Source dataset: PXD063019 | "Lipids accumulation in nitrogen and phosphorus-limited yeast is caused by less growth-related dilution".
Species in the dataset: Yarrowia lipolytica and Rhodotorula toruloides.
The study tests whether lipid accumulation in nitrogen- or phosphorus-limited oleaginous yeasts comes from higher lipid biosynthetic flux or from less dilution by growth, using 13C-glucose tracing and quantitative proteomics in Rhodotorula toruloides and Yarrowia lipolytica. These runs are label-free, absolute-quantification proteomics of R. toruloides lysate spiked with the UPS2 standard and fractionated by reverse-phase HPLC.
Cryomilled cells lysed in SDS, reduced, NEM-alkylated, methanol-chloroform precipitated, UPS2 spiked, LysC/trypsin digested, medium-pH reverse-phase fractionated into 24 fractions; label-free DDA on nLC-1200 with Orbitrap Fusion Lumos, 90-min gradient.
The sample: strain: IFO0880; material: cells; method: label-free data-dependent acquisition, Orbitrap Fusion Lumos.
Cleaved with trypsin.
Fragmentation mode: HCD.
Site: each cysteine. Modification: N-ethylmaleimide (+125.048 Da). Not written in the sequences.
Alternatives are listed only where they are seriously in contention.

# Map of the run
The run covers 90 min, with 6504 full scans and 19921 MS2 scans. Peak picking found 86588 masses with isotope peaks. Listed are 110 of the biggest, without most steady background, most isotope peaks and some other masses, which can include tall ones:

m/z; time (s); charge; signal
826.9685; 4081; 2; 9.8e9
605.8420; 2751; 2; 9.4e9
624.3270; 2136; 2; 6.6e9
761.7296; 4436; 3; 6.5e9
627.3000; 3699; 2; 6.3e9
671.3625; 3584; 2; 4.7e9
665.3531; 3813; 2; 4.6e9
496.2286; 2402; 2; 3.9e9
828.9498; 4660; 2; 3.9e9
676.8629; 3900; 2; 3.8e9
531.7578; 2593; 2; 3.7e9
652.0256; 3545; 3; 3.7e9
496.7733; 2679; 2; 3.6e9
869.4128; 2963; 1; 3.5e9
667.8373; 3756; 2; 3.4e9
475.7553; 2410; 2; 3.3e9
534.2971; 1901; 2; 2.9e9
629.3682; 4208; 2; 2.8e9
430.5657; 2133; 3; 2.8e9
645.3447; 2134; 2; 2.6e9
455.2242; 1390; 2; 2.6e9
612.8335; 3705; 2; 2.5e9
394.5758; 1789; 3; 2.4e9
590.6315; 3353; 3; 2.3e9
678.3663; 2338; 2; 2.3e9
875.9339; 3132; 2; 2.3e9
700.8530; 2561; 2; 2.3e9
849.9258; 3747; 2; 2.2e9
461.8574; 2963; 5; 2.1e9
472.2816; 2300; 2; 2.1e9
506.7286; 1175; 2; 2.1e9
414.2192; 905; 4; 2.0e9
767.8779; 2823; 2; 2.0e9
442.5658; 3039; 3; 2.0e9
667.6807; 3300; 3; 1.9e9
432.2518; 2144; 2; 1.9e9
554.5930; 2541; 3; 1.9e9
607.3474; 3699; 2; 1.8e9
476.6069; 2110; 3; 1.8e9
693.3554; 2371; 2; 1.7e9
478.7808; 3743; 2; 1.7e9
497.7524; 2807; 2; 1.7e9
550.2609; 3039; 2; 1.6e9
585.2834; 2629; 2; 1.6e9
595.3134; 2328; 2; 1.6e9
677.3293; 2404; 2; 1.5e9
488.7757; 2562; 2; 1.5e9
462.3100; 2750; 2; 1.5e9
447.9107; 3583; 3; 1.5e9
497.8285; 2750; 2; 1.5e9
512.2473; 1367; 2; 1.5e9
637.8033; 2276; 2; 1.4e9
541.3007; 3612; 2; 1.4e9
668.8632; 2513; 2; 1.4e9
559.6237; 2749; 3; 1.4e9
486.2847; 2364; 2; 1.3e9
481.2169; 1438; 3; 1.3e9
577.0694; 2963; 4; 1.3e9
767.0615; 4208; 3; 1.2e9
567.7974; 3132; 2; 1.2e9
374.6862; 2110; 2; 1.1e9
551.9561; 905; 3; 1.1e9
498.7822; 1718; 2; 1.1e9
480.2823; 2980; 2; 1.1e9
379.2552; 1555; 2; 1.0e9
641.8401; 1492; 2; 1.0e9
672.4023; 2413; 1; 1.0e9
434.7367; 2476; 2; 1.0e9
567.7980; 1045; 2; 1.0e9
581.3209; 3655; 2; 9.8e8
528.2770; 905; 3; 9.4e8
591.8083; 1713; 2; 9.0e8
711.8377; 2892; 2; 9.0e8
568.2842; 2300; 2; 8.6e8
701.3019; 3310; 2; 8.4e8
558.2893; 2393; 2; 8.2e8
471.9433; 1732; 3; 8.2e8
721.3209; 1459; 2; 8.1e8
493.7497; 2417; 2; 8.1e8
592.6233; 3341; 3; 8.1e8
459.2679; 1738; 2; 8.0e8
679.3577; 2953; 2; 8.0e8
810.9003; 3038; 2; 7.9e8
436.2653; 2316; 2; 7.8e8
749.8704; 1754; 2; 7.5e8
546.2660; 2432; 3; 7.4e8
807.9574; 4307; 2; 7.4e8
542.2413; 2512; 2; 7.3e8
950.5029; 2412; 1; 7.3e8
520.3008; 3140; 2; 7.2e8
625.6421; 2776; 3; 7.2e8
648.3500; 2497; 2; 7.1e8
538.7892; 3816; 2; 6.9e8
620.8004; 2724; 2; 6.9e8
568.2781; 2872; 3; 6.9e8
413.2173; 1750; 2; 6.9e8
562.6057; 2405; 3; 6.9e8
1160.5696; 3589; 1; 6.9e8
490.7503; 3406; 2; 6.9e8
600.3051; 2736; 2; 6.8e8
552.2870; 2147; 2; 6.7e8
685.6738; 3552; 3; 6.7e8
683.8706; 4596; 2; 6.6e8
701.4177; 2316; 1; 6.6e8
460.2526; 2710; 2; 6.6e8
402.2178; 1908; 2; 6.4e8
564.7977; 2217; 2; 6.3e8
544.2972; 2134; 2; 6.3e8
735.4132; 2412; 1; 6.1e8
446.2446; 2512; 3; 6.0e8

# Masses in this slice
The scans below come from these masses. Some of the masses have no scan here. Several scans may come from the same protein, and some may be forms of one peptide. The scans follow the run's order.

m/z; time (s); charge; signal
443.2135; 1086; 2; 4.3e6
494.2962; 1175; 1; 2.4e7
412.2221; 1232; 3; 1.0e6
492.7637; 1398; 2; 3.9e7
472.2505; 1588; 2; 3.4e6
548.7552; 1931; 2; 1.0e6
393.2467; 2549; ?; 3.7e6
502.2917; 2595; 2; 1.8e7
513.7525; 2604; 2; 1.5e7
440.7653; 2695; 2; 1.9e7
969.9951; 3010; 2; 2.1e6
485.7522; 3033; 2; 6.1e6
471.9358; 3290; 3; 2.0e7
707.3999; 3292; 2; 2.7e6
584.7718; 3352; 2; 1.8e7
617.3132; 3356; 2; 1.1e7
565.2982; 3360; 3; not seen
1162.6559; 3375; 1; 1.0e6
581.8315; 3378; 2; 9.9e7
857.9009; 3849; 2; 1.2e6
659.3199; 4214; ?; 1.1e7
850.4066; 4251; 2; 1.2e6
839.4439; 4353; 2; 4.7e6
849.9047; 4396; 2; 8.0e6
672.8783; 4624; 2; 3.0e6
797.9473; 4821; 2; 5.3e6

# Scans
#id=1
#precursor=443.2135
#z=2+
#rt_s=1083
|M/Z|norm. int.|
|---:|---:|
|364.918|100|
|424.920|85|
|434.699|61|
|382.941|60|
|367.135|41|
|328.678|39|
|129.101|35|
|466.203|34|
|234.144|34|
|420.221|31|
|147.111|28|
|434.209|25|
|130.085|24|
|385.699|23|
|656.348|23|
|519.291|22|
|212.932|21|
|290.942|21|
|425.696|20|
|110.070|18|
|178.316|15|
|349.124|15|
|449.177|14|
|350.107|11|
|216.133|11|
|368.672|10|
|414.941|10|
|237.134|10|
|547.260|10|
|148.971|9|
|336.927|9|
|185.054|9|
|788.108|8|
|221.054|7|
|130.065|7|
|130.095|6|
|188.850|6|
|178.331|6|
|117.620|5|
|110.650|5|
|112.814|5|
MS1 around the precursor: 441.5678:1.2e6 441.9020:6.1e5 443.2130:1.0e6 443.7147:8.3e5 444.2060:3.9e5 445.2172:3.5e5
Peptide: DNHVWSK (prob. 99%)
Assigned peaks: y1 = 147.11, y2 = 234.14, y3 = 420.22, y4 = 519.29, y5 = 656.35, y5^2+ = 328.68, y6^2+ = 385.70, b3 = 367.14, b4 = 466.20, y1-H2O = 129.10, y1-NH3 = 130.09, y2-H2O = 216.13, b3-H2O = 349.12, b3-NH3 = 350.11, b4-NH3 = 449.18, precursor-H2O^2+ = 434.21, precursor-NH3^2+ = 434.70, int HV = 237.13, H immonium = 110.07

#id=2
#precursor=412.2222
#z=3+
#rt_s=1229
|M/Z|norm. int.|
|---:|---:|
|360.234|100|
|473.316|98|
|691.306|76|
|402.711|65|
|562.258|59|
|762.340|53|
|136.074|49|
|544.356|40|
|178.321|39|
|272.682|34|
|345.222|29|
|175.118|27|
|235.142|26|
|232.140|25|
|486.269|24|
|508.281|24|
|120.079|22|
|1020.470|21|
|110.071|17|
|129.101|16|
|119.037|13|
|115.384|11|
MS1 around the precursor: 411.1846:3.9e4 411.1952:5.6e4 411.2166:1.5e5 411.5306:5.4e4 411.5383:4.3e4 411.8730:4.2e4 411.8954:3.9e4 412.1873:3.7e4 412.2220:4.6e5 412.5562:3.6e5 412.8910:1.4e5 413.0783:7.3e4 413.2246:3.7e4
Peptide: FREEEALGRK (prob. 90%)
Assigned peaks: y3 = 360.23, y4 = 473.32, y5 = 544.36, y5^2+ = 272.68, b4 = 562.26, b5 = 691.31, b6 = 762.34, y1-H2O = 129.10, F immonium = 120.08

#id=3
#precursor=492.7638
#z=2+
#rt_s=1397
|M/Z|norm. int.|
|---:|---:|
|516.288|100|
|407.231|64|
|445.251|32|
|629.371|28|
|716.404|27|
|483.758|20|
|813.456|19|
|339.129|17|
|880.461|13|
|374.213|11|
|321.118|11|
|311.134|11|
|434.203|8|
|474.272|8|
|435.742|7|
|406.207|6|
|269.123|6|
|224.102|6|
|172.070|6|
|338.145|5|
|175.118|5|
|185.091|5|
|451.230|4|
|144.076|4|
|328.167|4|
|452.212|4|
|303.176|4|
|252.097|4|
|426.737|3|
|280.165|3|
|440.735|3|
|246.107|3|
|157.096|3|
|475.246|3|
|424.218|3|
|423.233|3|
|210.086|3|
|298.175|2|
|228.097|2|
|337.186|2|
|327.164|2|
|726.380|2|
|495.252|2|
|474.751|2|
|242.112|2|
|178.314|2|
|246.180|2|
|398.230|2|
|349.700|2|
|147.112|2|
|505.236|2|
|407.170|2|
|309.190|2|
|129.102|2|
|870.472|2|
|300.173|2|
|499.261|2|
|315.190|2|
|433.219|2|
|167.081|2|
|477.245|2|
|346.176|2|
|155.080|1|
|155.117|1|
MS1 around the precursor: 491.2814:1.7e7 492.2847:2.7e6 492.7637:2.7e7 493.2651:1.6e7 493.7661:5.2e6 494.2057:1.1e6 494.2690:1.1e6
Peptide: NGPSIAAAQR (prob. 99%)
Assigned peaks: y1 = 175.12, y2 = 303.18, y3 = 374.21, y4 = 445.25, y5 = 516.29, y6 = 629.37, y6^2+ = 315.19, y7 = 716.40, y8 = 813.46, y8^2+ = 407.23, y9 = 870.47, y9^2+ = 435.74, b2 = 172.07, b3 = 269.12, y5-NH3 = 499.26, y7-H2O^2+ = 349.70, y8-H2O^2+ = 398.23, y9-H2O^2+ = 426.74, b3-NH3 = 252.10, b4-H2O = 338.15, b4-NH3 = 339.13, b5-H2O = 451.23, b5-NH3 = 452.21, a2 = 144.08, precursor-H2O^2+ = 483.76, int GP = 155.08, int PS-CO = 157.10, int PS-H2O = 167.08, int PS = 185.09, int GPS-H2O = 224.10, int GPS = 242.11, int PSI-H2O = 280.17, int PSI = 298.18

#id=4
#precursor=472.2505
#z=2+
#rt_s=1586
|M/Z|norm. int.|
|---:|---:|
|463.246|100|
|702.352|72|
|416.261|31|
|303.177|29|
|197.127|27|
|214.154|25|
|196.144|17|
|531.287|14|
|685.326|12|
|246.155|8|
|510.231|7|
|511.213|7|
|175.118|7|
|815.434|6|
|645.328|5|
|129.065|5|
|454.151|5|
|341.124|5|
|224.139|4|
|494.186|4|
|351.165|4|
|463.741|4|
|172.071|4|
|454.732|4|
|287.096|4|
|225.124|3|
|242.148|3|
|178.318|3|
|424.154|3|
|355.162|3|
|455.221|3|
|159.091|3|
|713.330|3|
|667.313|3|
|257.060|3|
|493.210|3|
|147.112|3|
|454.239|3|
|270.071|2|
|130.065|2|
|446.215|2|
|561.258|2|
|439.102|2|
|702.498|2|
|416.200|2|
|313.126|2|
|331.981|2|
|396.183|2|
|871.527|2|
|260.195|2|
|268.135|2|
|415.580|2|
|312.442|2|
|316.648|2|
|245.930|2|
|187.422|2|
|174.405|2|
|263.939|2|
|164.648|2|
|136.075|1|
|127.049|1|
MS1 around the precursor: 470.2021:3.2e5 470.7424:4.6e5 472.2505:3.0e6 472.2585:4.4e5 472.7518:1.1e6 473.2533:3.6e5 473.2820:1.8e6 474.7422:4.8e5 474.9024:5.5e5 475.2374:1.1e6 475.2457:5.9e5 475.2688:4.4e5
Peptide: QIGNDLGAR (prob. 99%)
Assigned peaks: y1 = 175.12, y2 = 246.16, y3 = 303.18, y4 = 416.26, y5 = 531.29, y6 = 645.33, y7 = 702.35, y8 = 815.43, b2 = 242.15, y7-NH3 = 685.33, b2-H2O = 224.14, b2-NH3 = 225.12, b4-NH3 = 396.18, b5-H2O = 510.23, b5-NH3 = 511.21, a2 = 214.15, precursor-H2O^2+ = 463.25, precursor-NH3^2+ = 463.74, int GA = 129.07, int GN = 172.07, int GND = 287.10

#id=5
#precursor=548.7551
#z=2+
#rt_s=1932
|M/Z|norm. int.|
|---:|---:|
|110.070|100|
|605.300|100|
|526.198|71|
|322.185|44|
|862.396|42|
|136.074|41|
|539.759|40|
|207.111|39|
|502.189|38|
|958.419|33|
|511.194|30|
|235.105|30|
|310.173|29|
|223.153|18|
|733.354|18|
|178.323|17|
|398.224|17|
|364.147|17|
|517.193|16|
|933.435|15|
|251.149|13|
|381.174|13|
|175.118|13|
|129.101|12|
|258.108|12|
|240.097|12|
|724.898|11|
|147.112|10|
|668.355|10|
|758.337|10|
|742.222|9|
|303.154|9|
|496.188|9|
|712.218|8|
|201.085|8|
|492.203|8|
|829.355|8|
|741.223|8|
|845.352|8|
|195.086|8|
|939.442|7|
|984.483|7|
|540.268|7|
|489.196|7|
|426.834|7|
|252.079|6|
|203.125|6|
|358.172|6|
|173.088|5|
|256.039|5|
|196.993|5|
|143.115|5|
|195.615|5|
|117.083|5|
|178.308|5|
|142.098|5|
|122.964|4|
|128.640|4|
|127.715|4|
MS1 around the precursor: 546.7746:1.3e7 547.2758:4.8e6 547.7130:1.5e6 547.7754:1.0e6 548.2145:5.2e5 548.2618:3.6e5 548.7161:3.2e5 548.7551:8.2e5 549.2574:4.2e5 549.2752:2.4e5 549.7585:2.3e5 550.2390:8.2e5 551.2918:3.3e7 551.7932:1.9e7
Peptide: YAEQPADFR (prob. 95%)
Assigned peaks: y1 = 175.12, y2 = 322.19, y5 = 605.30, y5^2+ = 303.15, y6 = 733.35, y7 = 862.40, y8 = 933.44, b2 = 235.11, b3 = 364.15, b4 = 492.20, y6-H2O^2+ = 358.17, a2 = 207.11, Y immonium = 136.07

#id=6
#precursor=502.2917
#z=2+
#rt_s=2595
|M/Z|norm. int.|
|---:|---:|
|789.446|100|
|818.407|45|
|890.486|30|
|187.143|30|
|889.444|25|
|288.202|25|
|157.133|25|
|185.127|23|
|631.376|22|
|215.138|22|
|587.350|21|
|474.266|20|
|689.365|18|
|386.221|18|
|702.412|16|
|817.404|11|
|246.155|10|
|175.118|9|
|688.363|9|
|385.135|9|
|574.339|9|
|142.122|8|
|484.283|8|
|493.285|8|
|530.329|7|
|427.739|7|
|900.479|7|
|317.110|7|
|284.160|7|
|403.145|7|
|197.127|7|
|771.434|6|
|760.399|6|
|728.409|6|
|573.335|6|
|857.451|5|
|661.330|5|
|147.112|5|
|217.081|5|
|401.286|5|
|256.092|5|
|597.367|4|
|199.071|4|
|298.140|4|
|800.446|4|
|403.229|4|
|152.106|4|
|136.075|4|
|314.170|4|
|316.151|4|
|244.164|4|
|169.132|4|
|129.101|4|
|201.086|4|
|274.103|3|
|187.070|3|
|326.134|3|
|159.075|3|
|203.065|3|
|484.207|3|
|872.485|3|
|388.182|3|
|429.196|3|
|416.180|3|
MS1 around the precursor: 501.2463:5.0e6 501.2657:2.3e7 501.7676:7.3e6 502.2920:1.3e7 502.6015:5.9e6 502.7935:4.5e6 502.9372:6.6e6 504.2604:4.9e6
Peptide: LTSATEIIR (prob. 99%)
Assigned peaks: y1 = 175.12, y2 = 288.20, y3 = 401.29, y4 = 530.33, y5 = 631.38, y6 = 702.41, y7 = 789.45, y8 = 890.49, b2 = 215.14, y7-H2O = 771.43, y7-H2O^2+ = 386.22, y8-H2O = 872.49, b2-H2O = 197.13, b3-H2O = 284.16, a2 = 187.14, precursor-H2O^2+ = 493.29, int SA = 159.08
Another precursor seems to contribute: LAEDVADLR (2+, m/z 501.27): b2 = 185.13, b3 = 314.17, y3 = 403.23, b4 = 429.20, y4 = 474.27, y5 = 573.34, y6 = 688.36, y7 = 817.40

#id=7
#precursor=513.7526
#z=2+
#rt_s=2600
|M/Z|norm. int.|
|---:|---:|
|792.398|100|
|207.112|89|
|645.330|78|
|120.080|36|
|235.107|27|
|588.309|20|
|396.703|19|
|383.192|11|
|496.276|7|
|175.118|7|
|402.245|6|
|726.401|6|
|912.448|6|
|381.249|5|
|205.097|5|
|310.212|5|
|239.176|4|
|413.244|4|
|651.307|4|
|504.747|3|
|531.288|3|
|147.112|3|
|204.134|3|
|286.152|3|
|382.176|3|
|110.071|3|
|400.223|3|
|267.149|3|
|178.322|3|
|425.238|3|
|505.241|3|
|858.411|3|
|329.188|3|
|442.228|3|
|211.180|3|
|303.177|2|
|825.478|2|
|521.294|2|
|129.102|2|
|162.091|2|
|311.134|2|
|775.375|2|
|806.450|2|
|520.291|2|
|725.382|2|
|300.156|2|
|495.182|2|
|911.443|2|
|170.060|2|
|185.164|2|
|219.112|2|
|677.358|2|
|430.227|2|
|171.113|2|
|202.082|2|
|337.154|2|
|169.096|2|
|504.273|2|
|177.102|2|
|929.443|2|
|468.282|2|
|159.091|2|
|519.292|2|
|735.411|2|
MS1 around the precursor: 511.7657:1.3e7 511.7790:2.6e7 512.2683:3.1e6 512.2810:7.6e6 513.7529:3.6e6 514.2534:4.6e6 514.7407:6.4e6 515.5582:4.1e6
Peptide: SFFGGEVQR (prob. 99%)
Assigned peaks: y1 = 175.12, y2 = 303.18, y3 = 402.25, y4 = 531.29, y5 = 588.31, y6 = 645.33, y7 = 792.40, y7^2+ = 396.70, b2 = 235.11, b3 = 382.18, y2-NH3 = 286.15, y7-NH3 = 775.38, a2 = 207.11, precursor-H2O^2+ = 504.75, precursor-NH3^2+ = 505.24, int FG-CO = 177.10, int FG = 205.10, F immonium = 120.08

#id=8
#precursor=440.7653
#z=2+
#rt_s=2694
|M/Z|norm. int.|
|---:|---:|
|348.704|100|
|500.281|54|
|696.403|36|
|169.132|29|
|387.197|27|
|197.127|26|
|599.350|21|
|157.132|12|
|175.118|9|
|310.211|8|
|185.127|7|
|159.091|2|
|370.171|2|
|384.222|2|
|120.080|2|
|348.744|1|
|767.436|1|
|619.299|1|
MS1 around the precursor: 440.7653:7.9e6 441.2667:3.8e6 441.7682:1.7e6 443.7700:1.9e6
Peptide: LAPVLPDR (prob. 99%)
Assigned peaks: y1 = 175.12, y3 = 387.20, y4 = 500.28, y5 = 599.35, y6 = 696.40, y6^2+ = 348.70, y7 = 767.44, y7^2+ = 384.22, b2 = 185.13, y3-NH3 = 370.17, a2 = 157.13, int PV-CO = 169.13, int PV = 197.13, int PVL = 310.21

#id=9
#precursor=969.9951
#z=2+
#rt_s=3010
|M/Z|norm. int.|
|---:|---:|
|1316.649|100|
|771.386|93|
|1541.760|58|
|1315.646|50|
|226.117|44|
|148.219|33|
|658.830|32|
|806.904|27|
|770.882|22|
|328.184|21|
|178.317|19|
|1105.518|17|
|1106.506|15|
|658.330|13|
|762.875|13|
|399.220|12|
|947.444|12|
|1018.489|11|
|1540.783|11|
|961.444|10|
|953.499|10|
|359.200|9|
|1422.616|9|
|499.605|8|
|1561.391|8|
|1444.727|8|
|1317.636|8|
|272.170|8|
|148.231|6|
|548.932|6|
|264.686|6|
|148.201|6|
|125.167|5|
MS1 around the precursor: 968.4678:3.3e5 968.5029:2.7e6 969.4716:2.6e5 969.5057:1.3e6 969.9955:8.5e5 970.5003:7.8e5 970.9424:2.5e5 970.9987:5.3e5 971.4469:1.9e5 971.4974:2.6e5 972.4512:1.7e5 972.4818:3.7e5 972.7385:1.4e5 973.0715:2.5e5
Peptide: LDVAPQPLSASSANSAASPR (prob. 90%)
Assigned peaks: y2 = 272.17, y3 = 359.20, y10 = 947.44, y11 = 1018.49, y12 = 1105.52, y14 = 1315.65, y14^2+ = 658.33, y16^2+ = 770.88, b3 = 328.18, b4 = 399.22

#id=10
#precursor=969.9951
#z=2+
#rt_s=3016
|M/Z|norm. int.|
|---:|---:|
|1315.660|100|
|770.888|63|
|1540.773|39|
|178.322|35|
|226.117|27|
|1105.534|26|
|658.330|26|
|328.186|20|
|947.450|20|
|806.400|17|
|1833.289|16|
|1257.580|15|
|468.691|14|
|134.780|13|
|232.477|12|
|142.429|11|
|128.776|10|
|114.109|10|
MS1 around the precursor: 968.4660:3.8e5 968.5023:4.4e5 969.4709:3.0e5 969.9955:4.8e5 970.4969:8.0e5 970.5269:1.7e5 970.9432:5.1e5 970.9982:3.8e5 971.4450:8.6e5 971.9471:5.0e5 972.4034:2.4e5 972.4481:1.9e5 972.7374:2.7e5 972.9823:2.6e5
The same precursor as scan 9 and at about the same time. The peaks in common include scan 9's b3, y10, y12, y14, y14^2+ and y16^2+.
Peptide: LDVAPQPLSASSANSAASPR (prob. 90%)
Assigned peaks: y10 = 947.45, y12 = 1105.53, y14 = 1315.66, y14^2+ = 658.33, y16 = 1540.77, y16^2+ = 770.89, y17^2+ = 806.40, b3 = 328.19, int PQ = 226.12

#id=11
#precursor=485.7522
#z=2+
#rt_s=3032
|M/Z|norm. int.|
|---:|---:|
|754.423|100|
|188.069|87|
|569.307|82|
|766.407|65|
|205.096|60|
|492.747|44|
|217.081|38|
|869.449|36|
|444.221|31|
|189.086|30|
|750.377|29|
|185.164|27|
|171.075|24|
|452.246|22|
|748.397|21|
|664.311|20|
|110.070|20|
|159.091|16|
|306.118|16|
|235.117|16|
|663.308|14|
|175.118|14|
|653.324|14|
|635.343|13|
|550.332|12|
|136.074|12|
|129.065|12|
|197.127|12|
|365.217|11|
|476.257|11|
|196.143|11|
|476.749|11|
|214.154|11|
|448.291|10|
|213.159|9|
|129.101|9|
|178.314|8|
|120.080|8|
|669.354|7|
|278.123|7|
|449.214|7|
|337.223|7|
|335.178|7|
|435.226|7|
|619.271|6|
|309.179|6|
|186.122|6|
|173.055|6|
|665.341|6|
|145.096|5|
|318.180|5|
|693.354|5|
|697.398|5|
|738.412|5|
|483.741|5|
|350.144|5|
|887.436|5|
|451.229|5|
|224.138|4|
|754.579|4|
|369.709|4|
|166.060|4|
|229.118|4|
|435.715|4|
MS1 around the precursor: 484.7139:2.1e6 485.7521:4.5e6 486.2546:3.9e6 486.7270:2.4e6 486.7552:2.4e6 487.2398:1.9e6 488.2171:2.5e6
Peptide: TDGKPPGLW (prob. 99%)
Assigned peaks: y1 = 205.10, y2 = 318.18, y5 = 569.31, y6 = 697.40, y7 = 754.42, y8 = 869.45, y8^2+ = 435.23, b2 = 217.08, b7 = 653.32, b8 = 766.41, b8-H2O = 748.40, a2 = 189.09, a8 = 738.41, precursor-H2O^2+ = 476.75, int DG = 173.06, int GK = 186.12, int PPGL = 365.22, W immonium = 159.09

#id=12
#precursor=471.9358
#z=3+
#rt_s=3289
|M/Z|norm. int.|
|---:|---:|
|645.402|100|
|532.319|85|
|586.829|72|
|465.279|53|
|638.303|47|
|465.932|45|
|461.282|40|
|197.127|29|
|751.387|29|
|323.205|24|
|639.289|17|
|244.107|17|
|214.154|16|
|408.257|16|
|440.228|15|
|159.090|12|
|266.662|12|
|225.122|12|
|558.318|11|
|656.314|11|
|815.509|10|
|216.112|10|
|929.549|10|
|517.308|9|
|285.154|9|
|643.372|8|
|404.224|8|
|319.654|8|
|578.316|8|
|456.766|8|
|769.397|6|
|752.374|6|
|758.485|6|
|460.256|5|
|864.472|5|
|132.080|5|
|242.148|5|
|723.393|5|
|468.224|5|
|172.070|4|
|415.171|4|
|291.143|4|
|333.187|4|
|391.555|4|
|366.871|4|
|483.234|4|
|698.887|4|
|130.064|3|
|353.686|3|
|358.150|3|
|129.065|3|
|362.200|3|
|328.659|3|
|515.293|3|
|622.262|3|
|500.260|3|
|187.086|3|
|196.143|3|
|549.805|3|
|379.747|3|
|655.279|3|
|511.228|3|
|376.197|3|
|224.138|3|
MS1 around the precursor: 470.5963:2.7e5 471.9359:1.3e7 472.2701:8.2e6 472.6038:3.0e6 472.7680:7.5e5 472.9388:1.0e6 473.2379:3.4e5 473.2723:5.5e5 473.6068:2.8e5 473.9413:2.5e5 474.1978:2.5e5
Peptide: QLGWNGIIAGTRK (prob. 99%)
Assigned peaks: y4 = 461.28, y5 = 532.32, y5^2+ = 266.66, y6 = 645.40, y6^2+ = 323.21, y7 = 758.49, y7^2+ = 379.75, y8 = 815.51, y8^2+ = 408.26, y9 = 929.55, y9^2+ = 465.28, y10^2+ = 558.32, y11^2+ = 586.83, y11^3+ = 391.56, y12^2+ = 643.37, b2 = 242.15, b6 = 656.31, b7 = 769.40, y5-NH3 = 515.29, y9-NH3^2+ = 456.77, y10-NH3^2+ = 549.81, y11-NH3^2+ = 578.32, b2-H2O = 224.14, b2-NH3 = 225.12, b4-NH3 = 468.22, b6-H2O = 638.30, b6-NH3 = 639.29, b7-H2O = 751.39, b7-NH3 = 752.37, b8-H2O = 864.47, a2 = 214.15, precursor-H2O^3+ = 465.93, int AG = 129.07, int NG = 172.07, int GW-CO = 216.11, int GW = 244.11, int NGI = 285.15, int GWN = 358.15, int GWNG = 415.17, W immonium = 159.09

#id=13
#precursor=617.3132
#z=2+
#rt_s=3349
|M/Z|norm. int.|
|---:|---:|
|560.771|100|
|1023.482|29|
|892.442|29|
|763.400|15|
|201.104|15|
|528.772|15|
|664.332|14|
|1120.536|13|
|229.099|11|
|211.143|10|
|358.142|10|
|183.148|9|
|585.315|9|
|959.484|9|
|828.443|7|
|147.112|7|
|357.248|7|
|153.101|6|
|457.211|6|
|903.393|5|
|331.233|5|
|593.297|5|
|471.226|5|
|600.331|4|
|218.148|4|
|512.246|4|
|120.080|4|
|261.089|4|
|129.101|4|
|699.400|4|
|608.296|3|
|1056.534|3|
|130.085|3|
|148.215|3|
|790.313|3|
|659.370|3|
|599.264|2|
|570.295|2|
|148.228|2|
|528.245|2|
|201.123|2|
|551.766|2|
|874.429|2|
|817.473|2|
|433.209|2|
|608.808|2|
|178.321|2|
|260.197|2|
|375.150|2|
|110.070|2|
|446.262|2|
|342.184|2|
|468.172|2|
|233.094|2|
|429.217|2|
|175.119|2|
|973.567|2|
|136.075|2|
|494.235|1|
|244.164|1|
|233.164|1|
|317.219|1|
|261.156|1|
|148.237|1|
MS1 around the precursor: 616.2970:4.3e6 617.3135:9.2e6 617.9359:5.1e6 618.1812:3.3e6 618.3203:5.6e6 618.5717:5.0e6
Peptide: IPMEVAM(ox)DLAK (prob. 99%)
Assigned peaks: y1 = 147.11, y2 = 218.15, y3 = 331.23, y4 = 446.26, y5 = 593.30, y6 = 664.33, y7 = 763.40, y8 = 892.44, y9 = 1023.48, y9^2+ = 512.25, y10 = 1120.54, y10^2+ = 560.77, b2 = 211.14, b3 = 342.18, b4 = 471.23, b5 = 570.30, b8 = 903.39, y1-H2O = 129.10, y1-NH3 = 130.09, y2-NH3 = 201.12, y6-CH4SO = 600.33, y7-CH4SO = 699.40, y8-CH4SO = 828.44, y8-H2O = 874.43, y9-CH4SO = 959.48, y10-CH4SO = 1056.53, y10-CH4SO^2+ = 528.77, y10-H2O^2+ = 551.77, a2 = 183.15, precursor-CH4SO^2+ = 585.32, int PM-CO = 201.10, int PM = 229.10, int ME-CO = 233.09, int ME = 261.09, int PME = 358.14, int PMEV = 457.21, int PMEVA = 528.25

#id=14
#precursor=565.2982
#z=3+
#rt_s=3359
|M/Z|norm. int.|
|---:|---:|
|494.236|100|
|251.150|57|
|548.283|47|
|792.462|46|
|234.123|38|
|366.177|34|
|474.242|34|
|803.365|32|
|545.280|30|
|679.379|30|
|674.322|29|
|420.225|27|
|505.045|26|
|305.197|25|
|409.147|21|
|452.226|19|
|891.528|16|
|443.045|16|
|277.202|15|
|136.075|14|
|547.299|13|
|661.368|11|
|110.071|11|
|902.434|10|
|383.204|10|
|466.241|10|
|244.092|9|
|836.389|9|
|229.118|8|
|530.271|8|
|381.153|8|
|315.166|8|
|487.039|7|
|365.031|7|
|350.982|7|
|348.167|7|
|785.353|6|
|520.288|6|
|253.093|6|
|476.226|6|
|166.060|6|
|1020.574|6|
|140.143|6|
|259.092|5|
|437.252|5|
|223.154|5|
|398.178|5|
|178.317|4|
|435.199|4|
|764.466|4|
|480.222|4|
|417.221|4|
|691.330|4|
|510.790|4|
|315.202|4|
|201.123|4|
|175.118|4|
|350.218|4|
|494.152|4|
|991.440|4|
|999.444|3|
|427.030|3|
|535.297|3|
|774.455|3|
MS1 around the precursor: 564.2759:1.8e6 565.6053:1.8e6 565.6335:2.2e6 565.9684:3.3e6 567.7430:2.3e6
Peptide: IHVESLLVEEAGNQR (prob. 99%)
Assigned peaks: y1 = 175.12, y3 = 417.22, y4 = 474.24, y5 = 545.28, y6 = 674.32, y7 = 803.37, y8 = 902.43, b2 = 251.15, b3 = 350.22, b6 = 679.38, b7 = 792.46, b8 = 891.53, b9 = 1020.57, b9^2+ = 510.79, y7-H2O = 785.35, b5-H2O = 548.28, b6-H2O = 661.37, b7-H2O = 774.46, a2 = 223.15, a7 = 764.47, int SL = 201.12, int VE = 229.12, int EE = 259.09, int HVE-H2O = 348.17, int HVE = 366.18, H immonium = 110.07

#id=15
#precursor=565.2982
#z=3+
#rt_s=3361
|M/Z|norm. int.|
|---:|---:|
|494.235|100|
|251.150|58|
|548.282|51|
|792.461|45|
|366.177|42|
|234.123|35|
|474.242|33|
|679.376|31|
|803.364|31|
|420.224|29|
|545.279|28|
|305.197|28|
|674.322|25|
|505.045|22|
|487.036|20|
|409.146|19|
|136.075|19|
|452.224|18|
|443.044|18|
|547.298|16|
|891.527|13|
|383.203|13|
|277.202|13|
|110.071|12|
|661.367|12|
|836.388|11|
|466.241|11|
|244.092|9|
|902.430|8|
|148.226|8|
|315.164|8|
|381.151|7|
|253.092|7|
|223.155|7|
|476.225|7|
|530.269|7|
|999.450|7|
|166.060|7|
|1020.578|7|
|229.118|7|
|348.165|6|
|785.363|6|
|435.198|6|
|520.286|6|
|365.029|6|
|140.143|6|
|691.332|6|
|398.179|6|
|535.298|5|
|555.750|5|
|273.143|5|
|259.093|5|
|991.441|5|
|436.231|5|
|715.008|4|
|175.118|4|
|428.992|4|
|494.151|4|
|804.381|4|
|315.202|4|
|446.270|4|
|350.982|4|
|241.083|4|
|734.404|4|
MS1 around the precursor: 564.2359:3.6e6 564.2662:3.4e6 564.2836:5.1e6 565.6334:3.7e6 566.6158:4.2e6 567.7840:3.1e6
The same precursor as scan 14 and at about the same time. The peaks in common include scan 14's b8, b9, y1, y4, y5, y6, y7 and y8.
Peptide: IHVESLLVEEAGNQR (prob. 99%)
Assigned peaks: y1 = 175.12, y4 = 474.24, y5 = 545.28, y5^2+ = 273.14, y6 = 674.32, y7 = 803.36, y8 = 902.43, b2 = 251.15, b6 = 679.38, b7 = 792.46, b8 = 891.53, b8^2+ = 446.27, b9 = 1020.58, b5-H2O = 548.28, b6-H2O = 661.37, a2 = 223.16, int HVE-H2O = 348.17, int HVE = 366.18, H immonium = 110.07

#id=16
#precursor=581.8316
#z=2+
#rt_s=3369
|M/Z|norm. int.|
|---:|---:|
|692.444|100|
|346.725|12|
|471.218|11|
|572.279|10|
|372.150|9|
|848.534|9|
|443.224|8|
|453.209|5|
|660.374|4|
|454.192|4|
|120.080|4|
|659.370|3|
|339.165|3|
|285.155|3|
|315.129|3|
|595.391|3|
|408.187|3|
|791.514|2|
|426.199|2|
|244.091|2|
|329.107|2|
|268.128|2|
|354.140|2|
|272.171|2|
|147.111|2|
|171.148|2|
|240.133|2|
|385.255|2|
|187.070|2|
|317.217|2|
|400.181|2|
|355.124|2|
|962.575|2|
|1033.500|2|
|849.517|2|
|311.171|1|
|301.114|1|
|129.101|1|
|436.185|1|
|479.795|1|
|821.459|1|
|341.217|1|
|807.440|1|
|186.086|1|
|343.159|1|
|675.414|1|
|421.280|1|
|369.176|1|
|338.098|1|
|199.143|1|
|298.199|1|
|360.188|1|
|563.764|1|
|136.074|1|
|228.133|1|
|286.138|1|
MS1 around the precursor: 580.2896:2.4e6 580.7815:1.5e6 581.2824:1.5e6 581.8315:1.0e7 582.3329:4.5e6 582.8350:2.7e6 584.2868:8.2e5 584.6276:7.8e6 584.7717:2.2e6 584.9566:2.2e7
Peptide: ADQGVPPILPR (prob. 99%)
Assigned peaks: y2 = 272.17, y3 = 385.26, y5 = 595.39, y5^2+ = 298.20, y6 = 692.44, y6^2+ = 346.73, y7 = 791.51, y8 = 848.53, b2 = 187.07, b3 = 315.13, b4 = 372.15, b5 = 471.22, y6-NH3 = 675.41, b4-H2O = 354.14, b4-NH3 = 355.12, b5-H2O = 453.21, b5-NH3 = 454.19, a5 = 443.22, int QG = 186.09, int DQ = 244.09, int QGV = 285.16, int DQG = 301.11, int DQGV = 400.18, int PPIL = 421.28

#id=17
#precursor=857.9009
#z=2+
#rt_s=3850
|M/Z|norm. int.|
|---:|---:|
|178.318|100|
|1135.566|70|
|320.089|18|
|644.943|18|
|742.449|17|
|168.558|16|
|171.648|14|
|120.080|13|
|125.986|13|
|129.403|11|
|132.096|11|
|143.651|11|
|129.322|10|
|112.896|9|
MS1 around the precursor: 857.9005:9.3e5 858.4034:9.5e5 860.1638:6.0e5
Peptide: DM(ox)GFIPVEENGIYSK (prob. 60%)
Assigned peaks: y10 = 1135.57, b3 = 320.09, F immonium = 120.08

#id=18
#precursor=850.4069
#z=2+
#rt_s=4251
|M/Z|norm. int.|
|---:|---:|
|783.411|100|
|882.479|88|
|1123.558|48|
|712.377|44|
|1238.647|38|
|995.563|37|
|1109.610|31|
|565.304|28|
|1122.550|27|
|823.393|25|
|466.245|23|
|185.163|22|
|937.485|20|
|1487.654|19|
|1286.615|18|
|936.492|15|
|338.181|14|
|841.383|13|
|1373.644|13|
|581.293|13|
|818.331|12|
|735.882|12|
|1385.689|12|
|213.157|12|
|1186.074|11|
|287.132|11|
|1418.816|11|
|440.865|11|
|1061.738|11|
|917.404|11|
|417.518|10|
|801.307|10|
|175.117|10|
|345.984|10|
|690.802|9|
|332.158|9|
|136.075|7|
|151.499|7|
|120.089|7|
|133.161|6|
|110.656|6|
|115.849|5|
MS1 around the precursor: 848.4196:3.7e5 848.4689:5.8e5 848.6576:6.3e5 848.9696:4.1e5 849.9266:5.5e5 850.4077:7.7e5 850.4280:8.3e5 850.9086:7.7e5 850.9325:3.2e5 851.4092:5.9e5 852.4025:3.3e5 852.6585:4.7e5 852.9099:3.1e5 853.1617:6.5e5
Peptide: ADGAM(ox)ENLVAFVQYR (prob. 99%)
Assigned peaks: y1 = 175.12, y2 = 338.18, y3 = 466.25, y4 = 565.30, y5 = 712.38, y6 = 783.41, y7 = 882.48, y8 = 995.56, y9 = 1109.61, y10 = 1238.65, y11 = 1385.69, b8 = 818.33, b9 = 917.40, b8-NH3 = 801.31, int LV-CO = 185.16, int LV = 213.16, Y immonium = 136.08

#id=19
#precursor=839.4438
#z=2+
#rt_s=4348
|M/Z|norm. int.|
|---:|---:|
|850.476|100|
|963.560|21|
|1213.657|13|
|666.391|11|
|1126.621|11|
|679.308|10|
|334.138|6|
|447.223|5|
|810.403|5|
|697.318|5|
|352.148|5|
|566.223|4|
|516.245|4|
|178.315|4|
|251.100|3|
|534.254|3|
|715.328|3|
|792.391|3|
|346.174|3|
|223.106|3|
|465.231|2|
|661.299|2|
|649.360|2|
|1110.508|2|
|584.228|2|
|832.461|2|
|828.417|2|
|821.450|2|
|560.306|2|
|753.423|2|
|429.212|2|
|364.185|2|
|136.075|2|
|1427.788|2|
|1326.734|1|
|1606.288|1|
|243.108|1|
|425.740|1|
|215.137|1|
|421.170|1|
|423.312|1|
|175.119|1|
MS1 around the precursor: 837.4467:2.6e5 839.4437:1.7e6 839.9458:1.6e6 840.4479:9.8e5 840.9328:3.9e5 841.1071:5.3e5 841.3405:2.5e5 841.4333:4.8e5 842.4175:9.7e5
Peptide: SYTLSYLPSPPPSLR (prob. 99%)
Assigned peaks: y1 = 175.12, y6 = 666.39, y7 = 753.42, y8 = 850.48, y8^2+ = 425.74, y9 = 963.56, y10 = 1126.62, y11 = 1213.66, y12 = 1326.73, y13 = 1427.79, b2 = 251.10, b3 = 352.15, b4 = 465.23, b6 = 715.33, b7 = 828.42, y6-NH3 = 649.36, y8-H2O = 832.46, b3-H2O = 334.14, b4-H2O = 447.22, b5-H2O = 534.25, b6-H2O = 697.32, b7-H2O = 810.40, a2 = 223.11, int TL = 215.14, int LSY-H2O = 346.17, int LSY = 364.19, Y immonium = 136.08

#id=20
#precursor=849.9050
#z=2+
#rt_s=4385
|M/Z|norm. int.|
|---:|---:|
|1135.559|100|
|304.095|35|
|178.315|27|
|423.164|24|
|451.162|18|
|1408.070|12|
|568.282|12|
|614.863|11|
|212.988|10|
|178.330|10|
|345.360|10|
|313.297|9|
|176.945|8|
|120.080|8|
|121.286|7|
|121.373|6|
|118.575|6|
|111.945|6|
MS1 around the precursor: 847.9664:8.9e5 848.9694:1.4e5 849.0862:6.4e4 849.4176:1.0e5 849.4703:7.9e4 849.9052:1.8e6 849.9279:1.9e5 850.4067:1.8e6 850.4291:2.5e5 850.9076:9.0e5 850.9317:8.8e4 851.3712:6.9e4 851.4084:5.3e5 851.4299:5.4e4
Peptide: DMGFIPVEENGIYSK (prob. 60%)
Assigned peaks: y10 = 1135.56, y10^2+ = 568.28, b3 = 304.10, b4 = 451.16, F immonium = 120.08

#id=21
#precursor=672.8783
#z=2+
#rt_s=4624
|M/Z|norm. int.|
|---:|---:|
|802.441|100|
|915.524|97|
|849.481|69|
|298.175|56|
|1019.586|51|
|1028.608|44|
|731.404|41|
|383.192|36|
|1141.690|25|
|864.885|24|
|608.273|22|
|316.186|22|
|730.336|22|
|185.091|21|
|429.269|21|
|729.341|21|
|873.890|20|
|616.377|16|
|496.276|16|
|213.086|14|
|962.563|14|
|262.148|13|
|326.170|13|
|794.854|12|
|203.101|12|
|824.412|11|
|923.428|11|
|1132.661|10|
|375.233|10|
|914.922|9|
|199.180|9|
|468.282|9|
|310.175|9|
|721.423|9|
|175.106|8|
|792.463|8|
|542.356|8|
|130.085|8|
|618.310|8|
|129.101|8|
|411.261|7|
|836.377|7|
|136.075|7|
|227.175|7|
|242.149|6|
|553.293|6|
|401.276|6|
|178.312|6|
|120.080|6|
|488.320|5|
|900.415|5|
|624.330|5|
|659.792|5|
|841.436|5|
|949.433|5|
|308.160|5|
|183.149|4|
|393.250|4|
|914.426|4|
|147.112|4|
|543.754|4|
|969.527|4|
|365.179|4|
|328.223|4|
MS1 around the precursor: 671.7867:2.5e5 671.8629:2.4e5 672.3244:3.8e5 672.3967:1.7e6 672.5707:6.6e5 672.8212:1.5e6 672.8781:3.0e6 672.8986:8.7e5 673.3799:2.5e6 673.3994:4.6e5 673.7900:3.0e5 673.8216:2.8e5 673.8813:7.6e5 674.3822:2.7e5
Peptide: DPLGIGAIAQVYK (prob. 99%)
Assigned peaks: y1 = 147.11, y2 = 310.18, y6 = 721.42, y7 = 792.46, y8 = 849.48, y9 = 962.56, y10 = 1019.59, y11 = 1132.66, b2 = 213.09, b3 = 326.17, b4 = 383.19, b5 = 496.28, b6 = 553.29, b7 = 624.33, y1-H2O = 129.10, y1-NH3 = 130.09, b3-H2O = 308.16, b4-H2O = 365.18, a2 = 185.09, a3 = 298.18, a5 = 468.28, int IGA = 242.15, Y immonium = 136.08

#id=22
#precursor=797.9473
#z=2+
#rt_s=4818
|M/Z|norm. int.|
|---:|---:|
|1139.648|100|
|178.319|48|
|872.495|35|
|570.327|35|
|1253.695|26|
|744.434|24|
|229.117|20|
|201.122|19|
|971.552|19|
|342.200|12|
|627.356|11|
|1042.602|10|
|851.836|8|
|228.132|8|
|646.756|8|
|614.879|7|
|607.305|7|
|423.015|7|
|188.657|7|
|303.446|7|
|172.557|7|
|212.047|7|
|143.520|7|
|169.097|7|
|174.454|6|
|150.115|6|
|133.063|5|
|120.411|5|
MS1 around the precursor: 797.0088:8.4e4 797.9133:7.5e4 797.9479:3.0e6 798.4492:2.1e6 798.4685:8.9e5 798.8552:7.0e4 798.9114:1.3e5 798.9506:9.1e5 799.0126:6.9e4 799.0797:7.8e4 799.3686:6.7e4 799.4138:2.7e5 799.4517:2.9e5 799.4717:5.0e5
Peptide: DLINPAVQGTLNALR (prob. 99%)
Assigned peaks: y7 = 744.43, y8 = 872.50, y9 = 971.55, y10 = 1042.60, y11 = 1139.65, y11^2+ = 570.33, y12 = 1253.70, y12^2+ = 627.36, b2 = 229.12, b3 = 342.20, b6-NH3 = 607.31, a2 = 201.12, int PA = 169.10, int IN = 228.13

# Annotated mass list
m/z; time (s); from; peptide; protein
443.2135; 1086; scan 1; DNHVWSK; Nicotinate-nucleotide pyrophosphorylase [carboxylating] (A0A061ATL8)
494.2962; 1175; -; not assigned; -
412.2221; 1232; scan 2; FREEEALGRK; Proteophosphoglycan ppg4 (A0A0K3C5Q5)
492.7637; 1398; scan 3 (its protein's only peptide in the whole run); NGPSIAAAQR; Uncharacterized protein (A0A0K3CQ01) (rests on one peptide)
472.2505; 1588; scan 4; QIGNDLGAR; VWFA domain-containing protein (A0A0K3CPY6)
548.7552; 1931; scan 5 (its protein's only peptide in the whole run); YAEQPADFR; Autophagy-related protein 2 (A0A0K3CC23) (rests on one peptide)
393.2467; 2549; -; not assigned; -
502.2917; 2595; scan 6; LTSATEIIR; 1-phosphatidylinositol 4-kinase (A0A0K3CFU3)
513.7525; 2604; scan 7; SFFGGEVQR; 1-phosphatidylinositol 4-kinase (A0A0K3CFU3)
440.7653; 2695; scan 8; LAPVLPDR; 1-phosphatidylinositol 4-kinase (A0A0K3CFU3)
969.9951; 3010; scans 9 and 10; LDVAPQPLSASSANSAASPR; Proteophosphoglycan ppg4 (A0A0K3C5Q5)
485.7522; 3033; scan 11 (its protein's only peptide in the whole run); TDGKPPGLW; BY PROTMAP: gi|342319466|gb|EGU11414.1| DUF89 domain-containing protein [Rhodotorula glutinis ATCC 204091] (A0A0K3CNW3) (rests on one peptide)
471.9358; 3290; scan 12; QLGWNGIIAGTRK; Nicotinate-nucleotide pyrophosphorylase [carboxylating] (A0A061ATL8)
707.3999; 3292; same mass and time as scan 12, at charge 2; QLGWNGIIAGTRK; Nicotinate-nucleotide pyrophosphorylase [carboxylating] (A0A061ATL8)
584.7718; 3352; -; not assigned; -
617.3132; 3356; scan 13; IPMEVAM(ox)DLAK; VWFA domain-containing protein (A0A0K3CPY6)
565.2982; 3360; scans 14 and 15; IHVESLLVEEAGNQR; RHTO0S17e02410g1_1 (A0A061BMS3)
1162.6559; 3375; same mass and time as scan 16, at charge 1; ADQGVPPILPR; Uncharacterized protein (A0A0K3C6C7)
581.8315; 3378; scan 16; ADQGVPPILPR; Uncharacterized protein (A0A0K3C6C7)
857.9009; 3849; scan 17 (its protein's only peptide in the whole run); DM(ox)GFIPVEENGIYSK (uncertain); Kinetochore protein Spc24 (A0A061B554), if the peptide is right (rests on one peptide)
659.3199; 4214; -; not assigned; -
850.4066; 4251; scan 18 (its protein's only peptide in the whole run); ADGAM(ox)ENLVAFVQYR; Proteophosphoglycan ppg4 (A0A0K3CI75) (rests on one peptide)
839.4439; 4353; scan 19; SYTLSYLPSPPPSLR; Uncharacterized protein (A0A0K3C6C7)
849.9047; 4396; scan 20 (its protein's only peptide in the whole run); DMGFIPVEENGIYSK (uncertain); Kinetochore protein Spc24 (A0A061B554), if the peptide is right (rests on one peptide)
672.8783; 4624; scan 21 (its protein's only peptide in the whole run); DPLGIGAIAQVYK; RHTO0S08e00496g1_1 (A0A061B8Y1) (rests on one peptide)
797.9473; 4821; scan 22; DLINPAVQGTLNALR; RHTO0S17e02410g1_1 (A0A061BMS3)

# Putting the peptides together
- Scans 1 and 12: 2 peptides of Nicotinate-nucleotide pyrophosphorylase [carboxylating] (RHTO0S_05e09032g, A0A061ATL8). These scans cover residues 140-152 and 185-191 of its 314 residues.
- Scans 2, 9 and 10: 2 peptides of Proteophosphoglycan ppg4 (FGENESH: predicted gene_1.34, A0A0K3C5Q5). These scans cover residues 118-137 and 281-290 of its 497 residues.
- Scans 4 and 13: 2 peptides of VWFA domain-containing protein (FGENESH: predicted gene_13.211, A0A0K3CPY6). These scans cover residues 226-236 and 398-406 of its 472 residues.
- Scans 6, 7 and 8: 3 peptides of 1-phosphatidylinositol 4-kinase (FGENESH: predicted gene_7.54, A0A0K3CFU3). These scans cover residues 393-401, 993-1001 and 1281-1288 of its 1907 residues.
- Scans 14, 15 and 22: 2 peptides of RHTO0S17e02410g1_1 (RHTO0S_17e02410g, A0A061BMS3). These scans cover residues 100-114 and 252-266 of its 349 residues.
- Scans 16 and 19: 2 peptides of Uncharacterized protein (FGENESH: predicted gene_2.264, A0A0K3C6C7). These scans cover residues 49-63 and 88-98 of its 220 residues.